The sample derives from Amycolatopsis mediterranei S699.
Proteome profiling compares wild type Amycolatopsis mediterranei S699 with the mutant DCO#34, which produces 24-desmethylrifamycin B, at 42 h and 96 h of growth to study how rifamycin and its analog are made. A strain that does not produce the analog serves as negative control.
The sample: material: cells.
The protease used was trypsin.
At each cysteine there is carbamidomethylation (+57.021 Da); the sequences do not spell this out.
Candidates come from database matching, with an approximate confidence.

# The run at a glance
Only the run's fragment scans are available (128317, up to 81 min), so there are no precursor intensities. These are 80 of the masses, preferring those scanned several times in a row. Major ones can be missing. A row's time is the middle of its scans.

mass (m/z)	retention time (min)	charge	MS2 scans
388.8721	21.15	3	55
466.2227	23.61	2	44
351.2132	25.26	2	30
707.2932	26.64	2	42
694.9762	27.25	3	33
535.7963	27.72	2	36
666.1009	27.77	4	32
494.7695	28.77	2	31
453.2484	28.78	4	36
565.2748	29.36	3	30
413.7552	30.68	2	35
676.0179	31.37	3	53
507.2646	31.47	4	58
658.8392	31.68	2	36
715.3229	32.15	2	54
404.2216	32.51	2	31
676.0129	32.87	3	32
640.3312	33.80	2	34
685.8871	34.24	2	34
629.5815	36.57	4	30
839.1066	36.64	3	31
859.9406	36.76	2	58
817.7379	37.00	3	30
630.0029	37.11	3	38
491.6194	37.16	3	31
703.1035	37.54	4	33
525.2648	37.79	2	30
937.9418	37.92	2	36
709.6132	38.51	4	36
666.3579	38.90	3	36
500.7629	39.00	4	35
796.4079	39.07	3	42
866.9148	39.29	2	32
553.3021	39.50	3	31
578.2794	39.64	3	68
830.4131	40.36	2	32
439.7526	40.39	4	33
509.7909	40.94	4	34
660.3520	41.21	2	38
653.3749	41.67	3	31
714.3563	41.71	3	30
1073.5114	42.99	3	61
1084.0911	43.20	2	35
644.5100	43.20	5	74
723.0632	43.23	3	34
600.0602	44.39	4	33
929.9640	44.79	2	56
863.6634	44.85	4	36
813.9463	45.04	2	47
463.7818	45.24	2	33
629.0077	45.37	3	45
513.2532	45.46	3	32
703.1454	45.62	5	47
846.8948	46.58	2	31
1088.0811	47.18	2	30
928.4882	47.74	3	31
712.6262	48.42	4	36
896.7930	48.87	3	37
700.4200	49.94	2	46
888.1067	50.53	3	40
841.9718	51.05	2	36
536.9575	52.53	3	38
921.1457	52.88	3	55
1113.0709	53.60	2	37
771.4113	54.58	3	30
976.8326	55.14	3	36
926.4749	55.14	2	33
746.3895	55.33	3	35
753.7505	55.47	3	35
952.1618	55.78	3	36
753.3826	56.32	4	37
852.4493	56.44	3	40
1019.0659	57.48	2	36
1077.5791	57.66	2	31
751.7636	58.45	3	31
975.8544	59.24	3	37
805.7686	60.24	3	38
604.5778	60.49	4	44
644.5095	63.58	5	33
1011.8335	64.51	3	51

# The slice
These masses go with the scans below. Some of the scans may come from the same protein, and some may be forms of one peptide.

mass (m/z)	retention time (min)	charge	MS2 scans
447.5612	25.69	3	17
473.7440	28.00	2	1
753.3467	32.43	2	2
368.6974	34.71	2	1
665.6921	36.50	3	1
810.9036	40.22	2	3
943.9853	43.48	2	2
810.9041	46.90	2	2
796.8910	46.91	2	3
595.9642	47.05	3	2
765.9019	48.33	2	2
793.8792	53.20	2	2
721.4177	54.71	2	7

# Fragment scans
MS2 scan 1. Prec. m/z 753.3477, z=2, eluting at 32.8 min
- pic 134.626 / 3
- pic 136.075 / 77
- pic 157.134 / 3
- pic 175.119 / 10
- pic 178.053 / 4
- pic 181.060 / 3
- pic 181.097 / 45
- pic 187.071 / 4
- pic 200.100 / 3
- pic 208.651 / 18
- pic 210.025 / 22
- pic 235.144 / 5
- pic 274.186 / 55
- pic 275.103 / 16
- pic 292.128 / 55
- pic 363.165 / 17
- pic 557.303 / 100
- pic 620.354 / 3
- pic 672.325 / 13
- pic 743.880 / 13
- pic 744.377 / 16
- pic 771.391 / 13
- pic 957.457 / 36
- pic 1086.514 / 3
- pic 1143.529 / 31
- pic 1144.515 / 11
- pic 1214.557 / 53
Peptide matches:
* YQAGEGEVDPADVR 0.99
From: Alpha/beta hydrolase (RAM_26940, A0A9R0P068)
Marked peaks:
ion	m/z
immonium Y	136.075
y1	175.119
internal GE	187.071
internal QA	200.100
y2	274.186
b2-NH3	275.103
b2	292.128
b3	363.165
y5	557.303
y6	672.325
y7	771.391
y9	957.457
y10	1086.514
y11	1143.529
y12	1214.557

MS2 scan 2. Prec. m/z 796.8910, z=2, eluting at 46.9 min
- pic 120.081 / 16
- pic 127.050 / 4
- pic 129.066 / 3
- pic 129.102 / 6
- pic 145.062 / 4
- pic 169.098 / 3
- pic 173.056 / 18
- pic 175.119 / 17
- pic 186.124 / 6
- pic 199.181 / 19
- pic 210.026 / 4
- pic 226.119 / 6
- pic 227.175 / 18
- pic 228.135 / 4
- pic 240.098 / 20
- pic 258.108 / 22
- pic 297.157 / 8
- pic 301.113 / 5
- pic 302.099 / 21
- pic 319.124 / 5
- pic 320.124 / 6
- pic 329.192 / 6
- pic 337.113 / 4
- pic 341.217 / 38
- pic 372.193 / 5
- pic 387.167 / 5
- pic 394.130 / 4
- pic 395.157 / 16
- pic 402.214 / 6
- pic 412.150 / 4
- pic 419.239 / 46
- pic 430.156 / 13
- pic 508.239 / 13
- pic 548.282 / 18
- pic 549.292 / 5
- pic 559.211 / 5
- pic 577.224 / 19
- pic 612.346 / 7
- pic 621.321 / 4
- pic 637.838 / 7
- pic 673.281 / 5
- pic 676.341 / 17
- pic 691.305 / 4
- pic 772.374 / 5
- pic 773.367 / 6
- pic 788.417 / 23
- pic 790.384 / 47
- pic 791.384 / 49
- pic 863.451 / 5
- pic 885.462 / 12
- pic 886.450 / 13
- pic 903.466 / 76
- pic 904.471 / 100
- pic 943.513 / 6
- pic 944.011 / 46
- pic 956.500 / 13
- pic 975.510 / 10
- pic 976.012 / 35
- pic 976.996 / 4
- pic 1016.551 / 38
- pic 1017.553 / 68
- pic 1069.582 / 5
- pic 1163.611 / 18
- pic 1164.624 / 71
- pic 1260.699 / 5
Peptide matches:
* GDEQFILNQEPFR 0.99
From: 3-isopropylmalate dehydratase small subunit (leuD, A0A9R0U732)
Marked peaks:
ion	m/z
immonium F	120.081
a2	145.062
b2	173.056
y1	175.119
b3	302.099
internal ILN	341.217
y3-NH3	402.214
b4-H2O	412.150
y3	419.239
b4	430.156
y4	548.282
b5-H2O	559.211
b5	577.224
b6-NH3	673.281
y5	676.341
y6-H2O	772.374
y6	790.384
y7-H2O	885.462
y7	903.466
y8	1016.551
y9	1163.611

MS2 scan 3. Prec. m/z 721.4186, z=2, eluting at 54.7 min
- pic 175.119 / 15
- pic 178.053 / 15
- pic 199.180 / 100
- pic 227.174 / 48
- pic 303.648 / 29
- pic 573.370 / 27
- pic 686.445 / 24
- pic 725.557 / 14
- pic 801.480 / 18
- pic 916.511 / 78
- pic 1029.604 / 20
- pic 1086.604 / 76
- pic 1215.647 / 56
Peptide matches:
* LLEGLDDIALTLR 0.99
From: 3-isopropylmalate dehydratase small subunit (leuD, A0A9R0U732)
Marked peaks:
ion	m/z
y1	175.119
a2	199.180
b2	227.174
y5	573.370
y6	686.445
y7	801.480
y8	916.511
y9	1029.604
y10	1086.604
y11	1215.647

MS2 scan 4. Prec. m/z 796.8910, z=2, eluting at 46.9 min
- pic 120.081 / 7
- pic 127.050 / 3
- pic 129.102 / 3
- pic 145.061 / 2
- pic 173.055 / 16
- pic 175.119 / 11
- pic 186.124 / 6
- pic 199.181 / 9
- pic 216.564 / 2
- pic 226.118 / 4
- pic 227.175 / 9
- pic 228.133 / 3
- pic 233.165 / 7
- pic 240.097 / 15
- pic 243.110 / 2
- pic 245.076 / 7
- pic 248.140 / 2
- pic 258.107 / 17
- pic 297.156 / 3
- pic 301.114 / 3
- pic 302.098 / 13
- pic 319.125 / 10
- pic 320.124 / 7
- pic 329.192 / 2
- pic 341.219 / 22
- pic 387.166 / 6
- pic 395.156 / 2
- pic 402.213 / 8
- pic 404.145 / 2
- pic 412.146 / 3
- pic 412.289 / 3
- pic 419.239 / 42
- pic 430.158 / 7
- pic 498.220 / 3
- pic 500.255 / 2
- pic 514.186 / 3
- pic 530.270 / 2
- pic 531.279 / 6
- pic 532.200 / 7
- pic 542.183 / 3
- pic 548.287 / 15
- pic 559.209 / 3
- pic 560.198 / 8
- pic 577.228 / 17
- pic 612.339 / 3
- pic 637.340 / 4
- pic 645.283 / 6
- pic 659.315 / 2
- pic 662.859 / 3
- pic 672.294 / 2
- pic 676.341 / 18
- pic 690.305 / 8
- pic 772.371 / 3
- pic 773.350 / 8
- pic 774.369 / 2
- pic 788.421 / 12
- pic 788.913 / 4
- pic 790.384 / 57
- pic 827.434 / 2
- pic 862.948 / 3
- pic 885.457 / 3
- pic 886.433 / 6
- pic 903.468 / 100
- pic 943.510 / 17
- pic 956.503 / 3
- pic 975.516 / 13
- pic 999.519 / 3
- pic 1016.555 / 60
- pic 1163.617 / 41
Same precursor as scan 2 and at about the same time. The peaks in common include scan 2's y1, y3, y4, y5, y6, y7, y8 and y9.
Peptide matches:
* GDEQFILNQEPFR 0.99
From: 3-isopropylmalate dehydratase small subunit (leuD, A0A9R0U732)
Marked peaks:
ion	m/z
immonium F	120.081
a2	145.061
b2	173.055
y1	175.119
internal IL-CO	199.181
internal IL	227.175
internal LN	228.133
internal EQ-H2O	240.097
internal NQ	243.110
internal DE	245.076
internal EQ	258.107
b3	302.098
internal ILN	341.219
y3-NH3	402.213
b4-H2O	412.146
y3	419.239
b4	430.158
y4-H2O	530.270
y4	548.287
b5-H2O	559.209
b5-NH3	560.198
b5	577.228
y10-H2O++	637.340
y5-NH3	659.315
b6-H2O	672.294
y5	676.341
b6	690.305
y6-H2O	772.371
y6-NH3	773.350
y6	790.384
y7-H2O	885.457
y7-NH3	886.433
y7	903.468
y8-NH3	999.519
y8	1016.555
y9	1163.617

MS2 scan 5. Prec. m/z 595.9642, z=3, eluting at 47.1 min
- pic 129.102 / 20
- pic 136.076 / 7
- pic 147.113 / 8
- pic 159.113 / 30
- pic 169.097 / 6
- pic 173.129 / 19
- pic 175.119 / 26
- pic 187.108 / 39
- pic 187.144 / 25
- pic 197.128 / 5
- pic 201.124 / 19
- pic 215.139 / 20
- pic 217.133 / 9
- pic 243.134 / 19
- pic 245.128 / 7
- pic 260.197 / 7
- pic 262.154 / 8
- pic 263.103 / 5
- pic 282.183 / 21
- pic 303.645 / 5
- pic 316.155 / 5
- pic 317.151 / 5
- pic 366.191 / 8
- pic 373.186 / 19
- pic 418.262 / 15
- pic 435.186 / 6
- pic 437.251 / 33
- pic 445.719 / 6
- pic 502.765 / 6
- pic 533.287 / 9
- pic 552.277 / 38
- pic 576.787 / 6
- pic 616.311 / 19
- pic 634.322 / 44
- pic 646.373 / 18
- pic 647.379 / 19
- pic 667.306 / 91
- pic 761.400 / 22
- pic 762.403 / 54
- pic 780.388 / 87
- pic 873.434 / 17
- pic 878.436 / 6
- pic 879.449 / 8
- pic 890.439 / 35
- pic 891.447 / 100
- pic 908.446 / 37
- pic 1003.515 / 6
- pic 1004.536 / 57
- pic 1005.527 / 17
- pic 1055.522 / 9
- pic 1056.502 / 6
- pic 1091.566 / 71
Peptide matches:
* AKDFTAPFQIDDYVR 0.99
From: 3-isopropylmalate dehydratase small subunit (leuD, A0A9R0U732)
Marked peaks:
ion	m/z
immonium Y	136.076
y1	175.119
b7++	366.191
internal PFQ	373.186
internal DFTA	435.186
y3	437.251
y7-H2O++	445.719
y4	552.277
y9++	576.787
b6-H2O	616.311
b6	634.322
y5	667.306
y6	780.388
b8	878.436
y7-H2O	890.439
y7	908.446
y8	1055.522

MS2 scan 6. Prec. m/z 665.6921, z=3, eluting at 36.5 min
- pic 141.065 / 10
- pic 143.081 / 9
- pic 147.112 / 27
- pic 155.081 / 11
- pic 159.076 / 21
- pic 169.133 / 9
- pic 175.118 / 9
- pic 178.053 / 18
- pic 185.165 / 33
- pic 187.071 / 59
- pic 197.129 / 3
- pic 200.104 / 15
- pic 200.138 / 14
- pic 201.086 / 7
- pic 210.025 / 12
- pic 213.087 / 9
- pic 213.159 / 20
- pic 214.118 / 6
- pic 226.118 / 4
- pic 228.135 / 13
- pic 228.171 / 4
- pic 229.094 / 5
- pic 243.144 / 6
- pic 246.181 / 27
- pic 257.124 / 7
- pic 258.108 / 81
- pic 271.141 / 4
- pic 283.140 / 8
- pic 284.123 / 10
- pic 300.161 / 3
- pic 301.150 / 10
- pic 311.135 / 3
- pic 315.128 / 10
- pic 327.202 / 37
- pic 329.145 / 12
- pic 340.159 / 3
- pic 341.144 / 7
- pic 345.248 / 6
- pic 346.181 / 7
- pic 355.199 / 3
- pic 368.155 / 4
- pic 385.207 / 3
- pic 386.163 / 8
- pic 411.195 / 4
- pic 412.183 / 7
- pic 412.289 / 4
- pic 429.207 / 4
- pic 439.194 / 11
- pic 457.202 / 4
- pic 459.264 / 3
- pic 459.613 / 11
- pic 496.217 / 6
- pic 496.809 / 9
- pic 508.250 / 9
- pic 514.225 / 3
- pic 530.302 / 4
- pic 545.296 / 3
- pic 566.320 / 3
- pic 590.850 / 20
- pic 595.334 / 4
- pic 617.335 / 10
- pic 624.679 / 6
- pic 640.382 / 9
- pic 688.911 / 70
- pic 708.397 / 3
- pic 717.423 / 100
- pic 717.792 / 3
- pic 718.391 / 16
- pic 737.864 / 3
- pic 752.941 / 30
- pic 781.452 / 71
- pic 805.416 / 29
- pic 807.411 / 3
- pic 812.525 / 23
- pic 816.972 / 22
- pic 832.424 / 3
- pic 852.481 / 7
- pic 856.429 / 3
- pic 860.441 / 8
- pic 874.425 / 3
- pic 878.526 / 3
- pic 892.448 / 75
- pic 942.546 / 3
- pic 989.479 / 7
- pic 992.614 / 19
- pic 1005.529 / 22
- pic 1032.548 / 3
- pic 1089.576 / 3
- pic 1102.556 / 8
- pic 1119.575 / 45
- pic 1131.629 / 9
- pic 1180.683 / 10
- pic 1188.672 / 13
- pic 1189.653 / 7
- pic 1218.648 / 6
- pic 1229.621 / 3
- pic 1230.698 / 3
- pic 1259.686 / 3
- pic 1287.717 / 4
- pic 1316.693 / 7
Peptide matches: no reliable match
Some peaks fit a peptide that may have been co-isolated: IVNLSSTSALGNR/2 at m/z 666.37, with y1 175.118, b2 213.159, b3 327.202, y3 346.181, y4 459.264, y5 530.302, y6 617.335, y8 805.416, y9 892.448, y10 1005.529, y11 1119.575, y12 1218.648

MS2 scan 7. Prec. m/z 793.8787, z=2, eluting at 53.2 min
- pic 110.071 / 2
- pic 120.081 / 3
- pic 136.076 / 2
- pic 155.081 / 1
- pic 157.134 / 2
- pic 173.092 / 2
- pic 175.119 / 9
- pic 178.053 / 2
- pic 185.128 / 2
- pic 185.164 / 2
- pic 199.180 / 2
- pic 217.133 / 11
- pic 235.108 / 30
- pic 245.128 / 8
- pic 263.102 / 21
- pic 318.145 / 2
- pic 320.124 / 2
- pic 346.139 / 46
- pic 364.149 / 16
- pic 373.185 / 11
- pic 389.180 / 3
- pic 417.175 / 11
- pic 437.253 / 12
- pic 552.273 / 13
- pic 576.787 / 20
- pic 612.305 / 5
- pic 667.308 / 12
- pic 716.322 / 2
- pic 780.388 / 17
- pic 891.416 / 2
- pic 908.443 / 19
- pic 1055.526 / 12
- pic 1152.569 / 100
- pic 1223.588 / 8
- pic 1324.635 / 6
Compared with scan 5, the neutral mass is about 199.13 Da lighter. Recurring here: that scan's y1, y3, y4, y5, y6, y7, y8 and y9++.
Peptide matches:
* DFTAPFQIDDYVR 0.99
From: 3-isopropylmalate dehydratase small subunit (leuD, A0A9R0U732)
Marked peaks:
ion	m/z
immonium F	120.081
immonium Y	136.076
internal TA-H2O	155.081
internal TA	173.092
y1	175.119
internal PF-CO	217.133
a2	235.108
internal PF	245.128
b2	263.102
b3-H2O	346.139
b3	364.149
internal PFQ	373.185
b4-H2O	417.175
y3	437.253
y4	552.273
y9++	576.787
y10++	612.305
y5	667.308
internal PFQIDD	716.322
y6	780.388
y7-NH3	891.416
y7	908.443
y8	1055.526
y9	1152.569
y10	1223.588
y11	1324.635

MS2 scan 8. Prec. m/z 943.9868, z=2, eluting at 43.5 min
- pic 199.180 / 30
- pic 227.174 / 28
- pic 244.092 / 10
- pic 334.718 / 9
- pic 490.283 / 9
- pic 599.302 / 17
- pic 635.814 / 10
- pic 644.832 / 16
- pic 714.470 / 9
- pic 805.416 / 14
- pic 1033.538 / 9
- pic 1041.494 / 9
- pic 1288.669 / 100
Peptide matches:
* LLENEPGTEVTVDLETK 0.90
From: 3-isopropylmalate dehydratase small subunit (leuD, A0A9R0U732)
Marked peaks:
ion	m/z
a2	199.180
b2	227.174
internal EN	244.092
y4	490.283
b5	599.302
y12++	644.832
y7	805.416
y9	1033.538
y12	1288.669

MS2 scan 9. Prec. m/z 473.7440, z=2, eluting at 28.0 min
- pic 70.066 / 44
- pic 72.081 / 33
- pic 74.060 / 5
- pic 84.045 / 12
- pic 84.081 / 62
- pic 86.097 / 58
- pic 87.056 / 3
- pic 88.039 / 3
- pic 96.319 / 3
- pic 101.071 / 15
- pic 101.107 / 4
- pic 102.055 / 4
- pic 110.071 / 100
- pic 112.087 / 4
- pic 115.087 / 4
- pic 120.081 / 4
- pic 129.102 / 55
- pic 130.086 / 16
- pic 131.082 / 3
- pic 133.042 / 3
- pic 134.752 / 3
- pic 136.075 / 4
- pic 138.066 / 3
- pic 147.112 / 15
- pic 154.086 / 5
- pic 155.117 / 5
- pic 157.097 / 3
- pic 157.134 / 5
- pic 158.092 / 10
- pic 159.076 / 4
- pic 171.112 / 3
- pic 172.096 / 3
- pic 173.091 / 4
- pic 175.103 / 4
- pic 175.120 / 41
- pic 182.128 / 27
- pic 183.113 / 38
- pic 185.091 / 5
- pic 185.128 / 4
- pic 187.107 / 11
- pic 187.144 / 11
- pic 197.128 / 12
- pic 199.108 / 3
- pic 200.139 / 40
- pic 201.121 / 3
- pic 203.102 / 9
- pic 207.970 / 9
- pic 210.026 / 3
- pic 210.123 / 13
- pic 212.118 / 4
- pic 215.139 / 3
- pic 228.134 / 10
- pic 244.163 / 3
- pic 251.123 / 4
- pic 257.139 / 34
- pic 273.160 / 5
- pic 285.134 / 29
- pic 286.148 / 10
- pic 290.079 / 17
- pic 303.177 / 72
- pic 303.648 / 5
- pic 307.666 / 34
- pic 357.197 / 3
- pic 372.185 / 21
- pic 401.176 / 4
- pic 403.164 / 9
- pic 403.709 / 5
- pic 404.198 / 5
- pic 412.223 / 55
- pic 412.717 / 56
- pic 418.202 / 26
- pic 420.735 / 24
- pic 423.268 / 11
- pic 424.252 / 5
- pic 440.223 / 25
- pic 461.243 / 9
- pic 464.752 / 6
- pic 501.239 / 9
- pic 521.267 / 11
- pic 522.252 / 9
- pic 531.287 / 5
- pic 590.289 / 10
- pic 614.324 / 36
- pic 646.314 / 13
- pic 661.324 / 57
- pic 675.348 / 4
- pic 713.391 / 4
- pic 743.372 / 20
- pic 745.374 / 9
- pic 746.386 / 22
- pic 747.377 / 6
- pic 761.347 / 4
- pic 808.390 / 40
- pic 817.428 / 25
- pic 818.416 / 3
Peptide matches: unknown

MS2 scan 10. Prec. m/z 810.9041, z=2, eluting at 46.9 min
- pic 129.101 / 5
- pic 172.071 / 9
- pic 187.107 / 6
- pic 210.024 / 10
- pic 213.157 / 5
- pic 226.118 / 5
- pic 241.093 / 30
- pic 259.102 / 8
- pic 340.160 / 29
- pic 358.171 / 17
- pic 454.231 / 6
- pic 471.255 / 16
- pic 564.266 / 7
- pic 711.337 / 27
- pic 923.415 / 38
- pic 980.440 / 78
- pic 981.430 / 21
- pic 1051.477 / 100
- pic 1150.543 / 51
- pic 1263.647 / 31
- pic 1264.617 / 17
Peptide matches:
* NGSVLVAGPDFGTGSSR 0.99
From: 3-isopropylmalate dehydratase small subunit (leuD, A0A9R0U732)
Marked peaks:
ion	m/z
b2	172.071
internal SV	187.107
internal VL	213.157
internal AGP	226.118
b3-H2O	241.093
b3	259.102
b4-H2O	340.160
b4	358.171
b5-NH3	454.231
b5	471.255
y6	564.266
y7	711.337
y9	923.415
y10	980.440
y11	1051.477
y12	1150.543

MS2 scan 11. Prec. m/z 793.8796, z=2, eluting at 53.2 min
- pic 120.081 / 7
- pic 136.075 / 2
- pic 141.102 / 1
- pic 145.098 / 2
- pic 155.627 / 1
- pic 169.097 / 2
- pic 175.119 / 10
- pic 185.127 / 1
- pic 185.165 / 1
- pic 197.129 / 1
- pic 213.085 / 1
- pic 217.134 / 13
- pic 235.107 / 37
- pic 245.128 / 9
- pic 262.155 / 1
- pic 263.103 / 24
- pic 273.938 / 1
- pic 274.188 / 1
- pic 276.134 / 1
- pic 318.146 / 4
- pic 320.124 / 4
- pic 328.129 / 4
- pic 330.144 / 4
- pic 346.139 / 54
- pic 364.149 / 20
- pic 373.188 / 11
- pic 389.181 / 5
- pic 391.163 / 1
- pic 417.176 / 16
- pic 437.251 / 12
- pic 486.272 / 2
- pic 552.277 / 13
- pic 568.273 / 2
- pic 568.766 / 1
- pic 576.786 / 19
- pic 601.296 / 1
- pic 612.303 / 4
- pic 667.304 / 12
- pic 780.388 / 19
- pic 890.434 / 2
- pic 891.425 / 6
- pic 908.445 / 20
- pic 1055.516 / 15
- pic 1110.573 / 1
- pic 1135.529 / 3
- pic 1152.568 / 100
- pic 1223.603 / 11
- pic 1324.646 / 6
Same precursor as scan 7 and at about the same time. Shared peaks include scan 7's y6, y7, y8, y9, y9++, y10, y10++ and y11.
Peptide matches:
* DFTAPFQIDDYVR 0.99
From: 3-isopropylmalate dehydratase small subunit (leuD, A0A9R0U732)
Marked peaks:
ion	m/z
immonium F	120.081
immonium Y	136.075
internal AP-CO	141.102
internal AP	169.097
y1	175.119
internal PF-CO	217.134
a2	235.107
internal PF	245.128
b2	263.103
y2	274.188
internal FQ	276.134
b3-H2O	346.139
b3	364.149
internal PFQ	373.188
b4-H2O	417.176
y3	437.251
internal PFQI	486.272
y4	552.277
y9-NH3++	568.273
y9++	576.786
internal PFQID	601.296
y10++	612.303
y5	667.304
y6	780.388
y7-H2O	890.434
y7-NH3	891.425
y7	908.445
y8	1055.516
y9	1152.568
y10	1223.603
y11	1324.646

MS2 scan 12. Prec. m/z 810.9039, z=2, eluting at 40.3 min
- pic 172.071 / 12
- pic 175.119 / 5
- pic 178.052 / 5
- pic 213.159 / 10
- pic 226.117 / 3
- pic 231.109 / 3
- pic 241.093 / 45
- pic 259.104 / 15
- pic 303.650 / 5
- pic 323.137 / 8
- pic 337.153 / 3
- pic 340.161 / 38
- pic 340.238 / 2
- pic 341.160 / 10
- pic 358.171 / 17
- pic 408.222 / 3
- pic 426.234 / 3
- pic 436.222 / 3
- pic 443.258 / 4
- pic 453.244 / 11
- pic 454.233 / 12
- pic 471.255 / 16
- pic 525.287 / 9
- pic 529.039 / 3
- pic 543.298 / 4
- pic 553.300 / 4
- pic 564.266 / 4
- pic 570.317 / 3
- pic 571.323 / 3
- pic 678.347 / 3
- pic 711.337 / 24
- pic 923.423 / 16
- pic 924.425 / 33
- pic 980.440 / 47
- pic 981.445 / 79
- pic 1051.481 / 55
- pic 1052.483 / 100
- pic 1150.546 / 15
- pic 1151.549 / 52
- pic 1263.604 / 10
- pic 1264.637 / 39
The same precursor as scan 10, but 7 min earlier. Recurring here: that scan's b4, b5, y6, y7, y9, y10, y11 and y12.
Peptide matches:
* NGSVLVAGPDFGTGSSR 0.99
From: 3-isopropylmalate dehydratase small subunit (leuD, A0A9R0U732)
Marked peaks:
ion	m/z
b2	172.071
y1	175.119
internal VL	213.159
internal AGP	226.117
a3	231.109
b3-H2O	241.093
b3	259.104
b4-H2O	340.161
b4	358.171
a5	443.258
b5-H2O	453.244
b5-NH3	454.233
b5	471.255
b6-NH3	553.300
y6	564.266
b6	570.317
y7	711.337
y9	923.423
y10	980.440
y11	1051.481
y12	1150.546

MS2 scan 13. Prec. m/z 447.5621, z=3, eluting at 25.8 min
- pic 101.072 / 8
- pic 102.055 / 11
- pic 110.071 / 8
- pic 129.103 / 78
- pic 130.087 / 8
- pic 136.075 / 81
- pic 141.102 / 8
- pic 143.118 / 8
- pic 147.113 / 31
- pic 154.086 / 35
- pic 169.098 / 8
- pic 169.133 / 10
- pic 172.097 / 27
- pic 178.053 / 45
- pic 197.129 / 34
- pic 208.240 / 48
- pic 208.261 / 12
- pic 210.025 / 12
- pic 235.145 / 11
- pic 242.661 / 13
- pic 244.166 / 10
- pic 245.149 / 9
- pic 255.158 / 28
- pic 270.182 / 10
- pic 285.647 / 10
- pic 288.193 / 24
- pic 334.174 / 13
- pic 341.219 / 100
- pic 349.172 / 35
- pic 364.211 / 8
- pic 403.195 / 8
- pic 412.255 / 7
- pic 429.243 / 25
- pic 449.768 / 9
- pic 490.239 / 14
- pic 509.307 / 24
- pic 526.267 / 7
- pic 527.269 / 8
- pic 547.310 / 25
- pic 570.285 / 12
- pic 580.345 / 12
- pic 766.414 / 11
Peptide matches: unidentified

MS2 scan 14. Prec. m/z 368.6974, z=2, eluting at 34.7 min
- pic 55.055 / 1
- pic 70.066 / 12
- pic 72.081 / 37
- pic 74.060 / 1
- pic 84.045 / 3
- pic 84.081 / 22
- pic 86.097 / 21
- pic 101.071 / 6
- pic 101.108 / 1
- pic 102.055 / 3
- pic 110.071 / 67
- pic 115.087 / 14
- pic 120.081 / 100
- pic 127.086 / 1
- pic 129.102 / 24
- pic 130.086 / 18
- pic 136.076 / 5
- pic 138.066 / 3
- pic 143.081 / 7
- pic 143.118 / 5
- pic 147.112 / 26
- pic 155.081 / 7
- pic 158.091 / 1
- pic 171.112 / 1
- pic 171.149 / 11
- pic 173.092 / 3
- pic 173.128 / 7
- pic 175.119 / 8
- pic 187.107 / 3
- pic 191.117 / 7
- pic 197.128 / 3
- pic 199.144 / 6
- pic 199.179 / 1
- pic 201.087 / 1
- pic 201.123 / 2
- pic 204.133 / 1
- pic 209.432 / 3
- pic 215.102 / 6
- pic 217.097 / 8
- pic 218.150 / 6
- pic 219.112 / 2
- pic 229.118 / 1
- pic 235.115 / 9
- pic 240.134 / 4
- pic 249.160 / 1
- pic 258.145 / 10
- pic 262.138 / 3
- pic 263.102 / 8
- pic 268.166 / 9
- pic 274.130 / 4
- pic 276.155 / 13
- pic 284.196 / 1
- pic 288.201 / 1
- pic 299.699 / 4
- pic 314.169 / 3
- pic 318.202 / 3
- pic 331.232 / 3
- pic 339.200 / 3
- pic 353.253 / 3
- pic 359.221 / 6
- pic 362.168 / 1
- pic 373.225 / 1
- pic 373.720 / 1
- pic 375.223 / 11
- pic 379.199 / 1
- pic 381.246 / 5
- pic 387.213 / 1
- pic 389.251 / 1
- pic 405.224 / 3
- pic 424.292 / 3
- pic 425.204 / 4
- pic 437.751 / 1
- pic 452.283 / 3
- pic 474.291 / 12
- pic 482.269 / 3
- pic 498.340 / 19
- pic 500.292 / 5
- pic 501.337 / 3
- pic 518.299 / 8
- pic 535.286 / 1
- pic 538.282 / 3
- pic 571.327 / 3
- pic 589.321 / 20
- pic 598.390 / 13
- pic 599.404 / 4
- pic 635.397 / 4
Peptide matches: unknown

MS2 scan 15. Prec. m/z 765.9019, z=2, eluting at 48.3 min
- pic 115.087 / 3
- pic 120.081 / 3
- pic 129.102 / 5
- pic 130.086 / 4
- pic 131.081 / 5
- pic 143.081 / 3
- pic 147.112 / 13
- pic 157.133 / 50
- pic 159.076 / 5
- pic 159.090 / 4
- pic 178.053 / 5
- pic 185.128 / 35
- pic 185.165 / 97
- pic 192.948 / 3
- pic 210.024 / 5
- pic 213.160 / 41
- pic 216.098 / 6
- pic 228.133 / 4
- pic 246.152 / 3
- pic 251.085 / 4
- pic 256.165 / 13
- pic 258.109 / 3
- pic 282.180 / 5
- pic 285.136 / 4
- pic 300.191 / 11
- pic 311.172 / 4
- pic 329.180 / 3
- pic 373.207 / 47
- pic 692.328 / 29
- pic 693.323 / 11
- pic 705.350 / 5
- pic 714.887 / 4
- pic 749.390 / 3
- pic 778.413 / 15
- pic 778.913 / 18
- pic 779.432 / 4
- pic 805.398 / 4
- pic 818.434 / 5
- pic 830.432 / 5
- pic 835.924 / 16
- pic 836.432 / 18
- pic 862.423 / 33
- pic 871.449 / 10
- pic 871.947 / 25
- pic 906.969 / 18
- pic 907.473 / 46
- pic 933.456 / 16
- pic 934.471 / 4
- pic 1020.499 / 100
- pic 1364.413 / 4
Peptide matches: not identified

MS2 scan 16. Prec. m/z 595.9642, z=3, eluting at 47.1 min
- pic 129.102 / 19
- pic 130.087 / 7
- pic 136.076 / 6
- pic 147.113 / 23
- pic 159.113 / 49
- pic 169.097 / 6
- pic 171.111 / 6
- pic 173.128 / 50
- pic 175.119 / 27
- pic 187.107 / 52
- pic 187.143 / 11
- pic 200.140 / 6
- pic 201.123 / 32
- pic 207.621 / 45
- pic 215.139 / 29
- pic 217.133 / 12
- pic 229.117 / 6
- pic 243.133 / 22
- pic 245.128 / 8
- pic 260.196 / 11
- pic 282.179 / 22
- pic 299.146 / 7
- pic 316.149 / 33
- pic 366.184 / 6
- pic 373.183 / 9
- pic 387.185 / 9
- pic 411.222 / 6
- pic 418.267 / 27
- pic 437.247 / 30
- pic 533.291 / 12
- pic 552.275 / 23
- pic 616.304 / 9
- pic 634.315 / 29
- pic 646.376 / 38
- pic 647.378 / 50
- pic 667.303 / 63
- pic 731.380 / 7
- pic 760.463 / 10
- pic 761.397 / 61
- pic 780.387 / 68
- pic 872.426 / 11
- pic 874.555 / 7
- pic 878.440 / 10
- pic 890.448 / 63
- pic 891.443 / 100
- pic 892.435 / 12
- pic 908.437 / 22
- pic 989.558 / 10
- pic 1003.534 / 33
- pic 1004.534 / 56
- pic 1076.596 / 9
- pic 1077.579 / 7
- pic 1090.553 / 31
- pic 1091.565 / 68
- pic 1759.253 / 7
Same precursor as scan 5 and at about the same time. Recurring here: that scan's b7++, b8, y1, y3, y4, y5, y6 and y7.
Peptide matches:
* AKDFTAPFQIDDYVR 0.99
From: 3-isopropylmalate dehydratase small subunit (leuD, A0A9R0U732)
Marked peaks:
ion	m/z
immonium Y	136.076
y1	175.119
b2	200.140
b7++	366.184
internal PFQ	373.183
y3	437.247
y4	552.275
b6-H2O	616.304
b6	634.315
y5	667.303
b7	731.380
y6	780.387
b8	878.440
y7-H2O	890.448
y7	908.437
Probable second peptide in the scan: VSLEDLDSALK/2 at m/z 595.32, with y1 147.113, b2 187.107, y2 260.196, y4 418.267, y5 533.291, y6 646.376, y7 761.397, y9 1003.534, y10 1090.553

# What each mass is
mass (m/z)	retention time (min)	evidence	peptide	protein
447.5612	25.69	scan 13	not assigned	-
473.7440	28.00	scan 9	not assigned	-
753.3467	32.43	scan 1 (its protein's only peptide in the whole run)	YQAGEGEVDPADVR	Alpha/beta hydrolase (A0A9R0P068) (rests on one peptide)
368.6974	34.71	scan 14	not assigned	-
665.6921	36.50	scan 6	not assigned	-
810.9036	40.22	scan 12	NGSVLVAGPDFGTGSSR	leuD
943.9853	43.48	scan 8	LLENEPGTEVTVDLETK	leuD
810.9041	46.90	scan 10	NGSVLVAGPDFGTGSSR	leuD
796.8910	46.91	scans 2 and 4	GDEQFILNQEPFR	leuD
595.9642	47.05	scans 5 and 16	AKDFTAPFQIDDYVR	leuD
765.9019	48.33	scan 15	not assigned	-
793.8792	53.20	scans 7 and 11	DFTAPFQIDDYVR	leuD
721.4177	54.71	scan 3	LLEGLDDIALTLR	leuD

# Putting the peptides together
- Scans 2, 3, 4, 5, 7, 8, 10, 11, 12 and 16: 6 peptides of 3-isopropylmalate dehydratase small subunit (leuD, A0A9R0U732). These scans cover residues 48-77, 126-142, 146-160 and 163-175 of its 200 residues.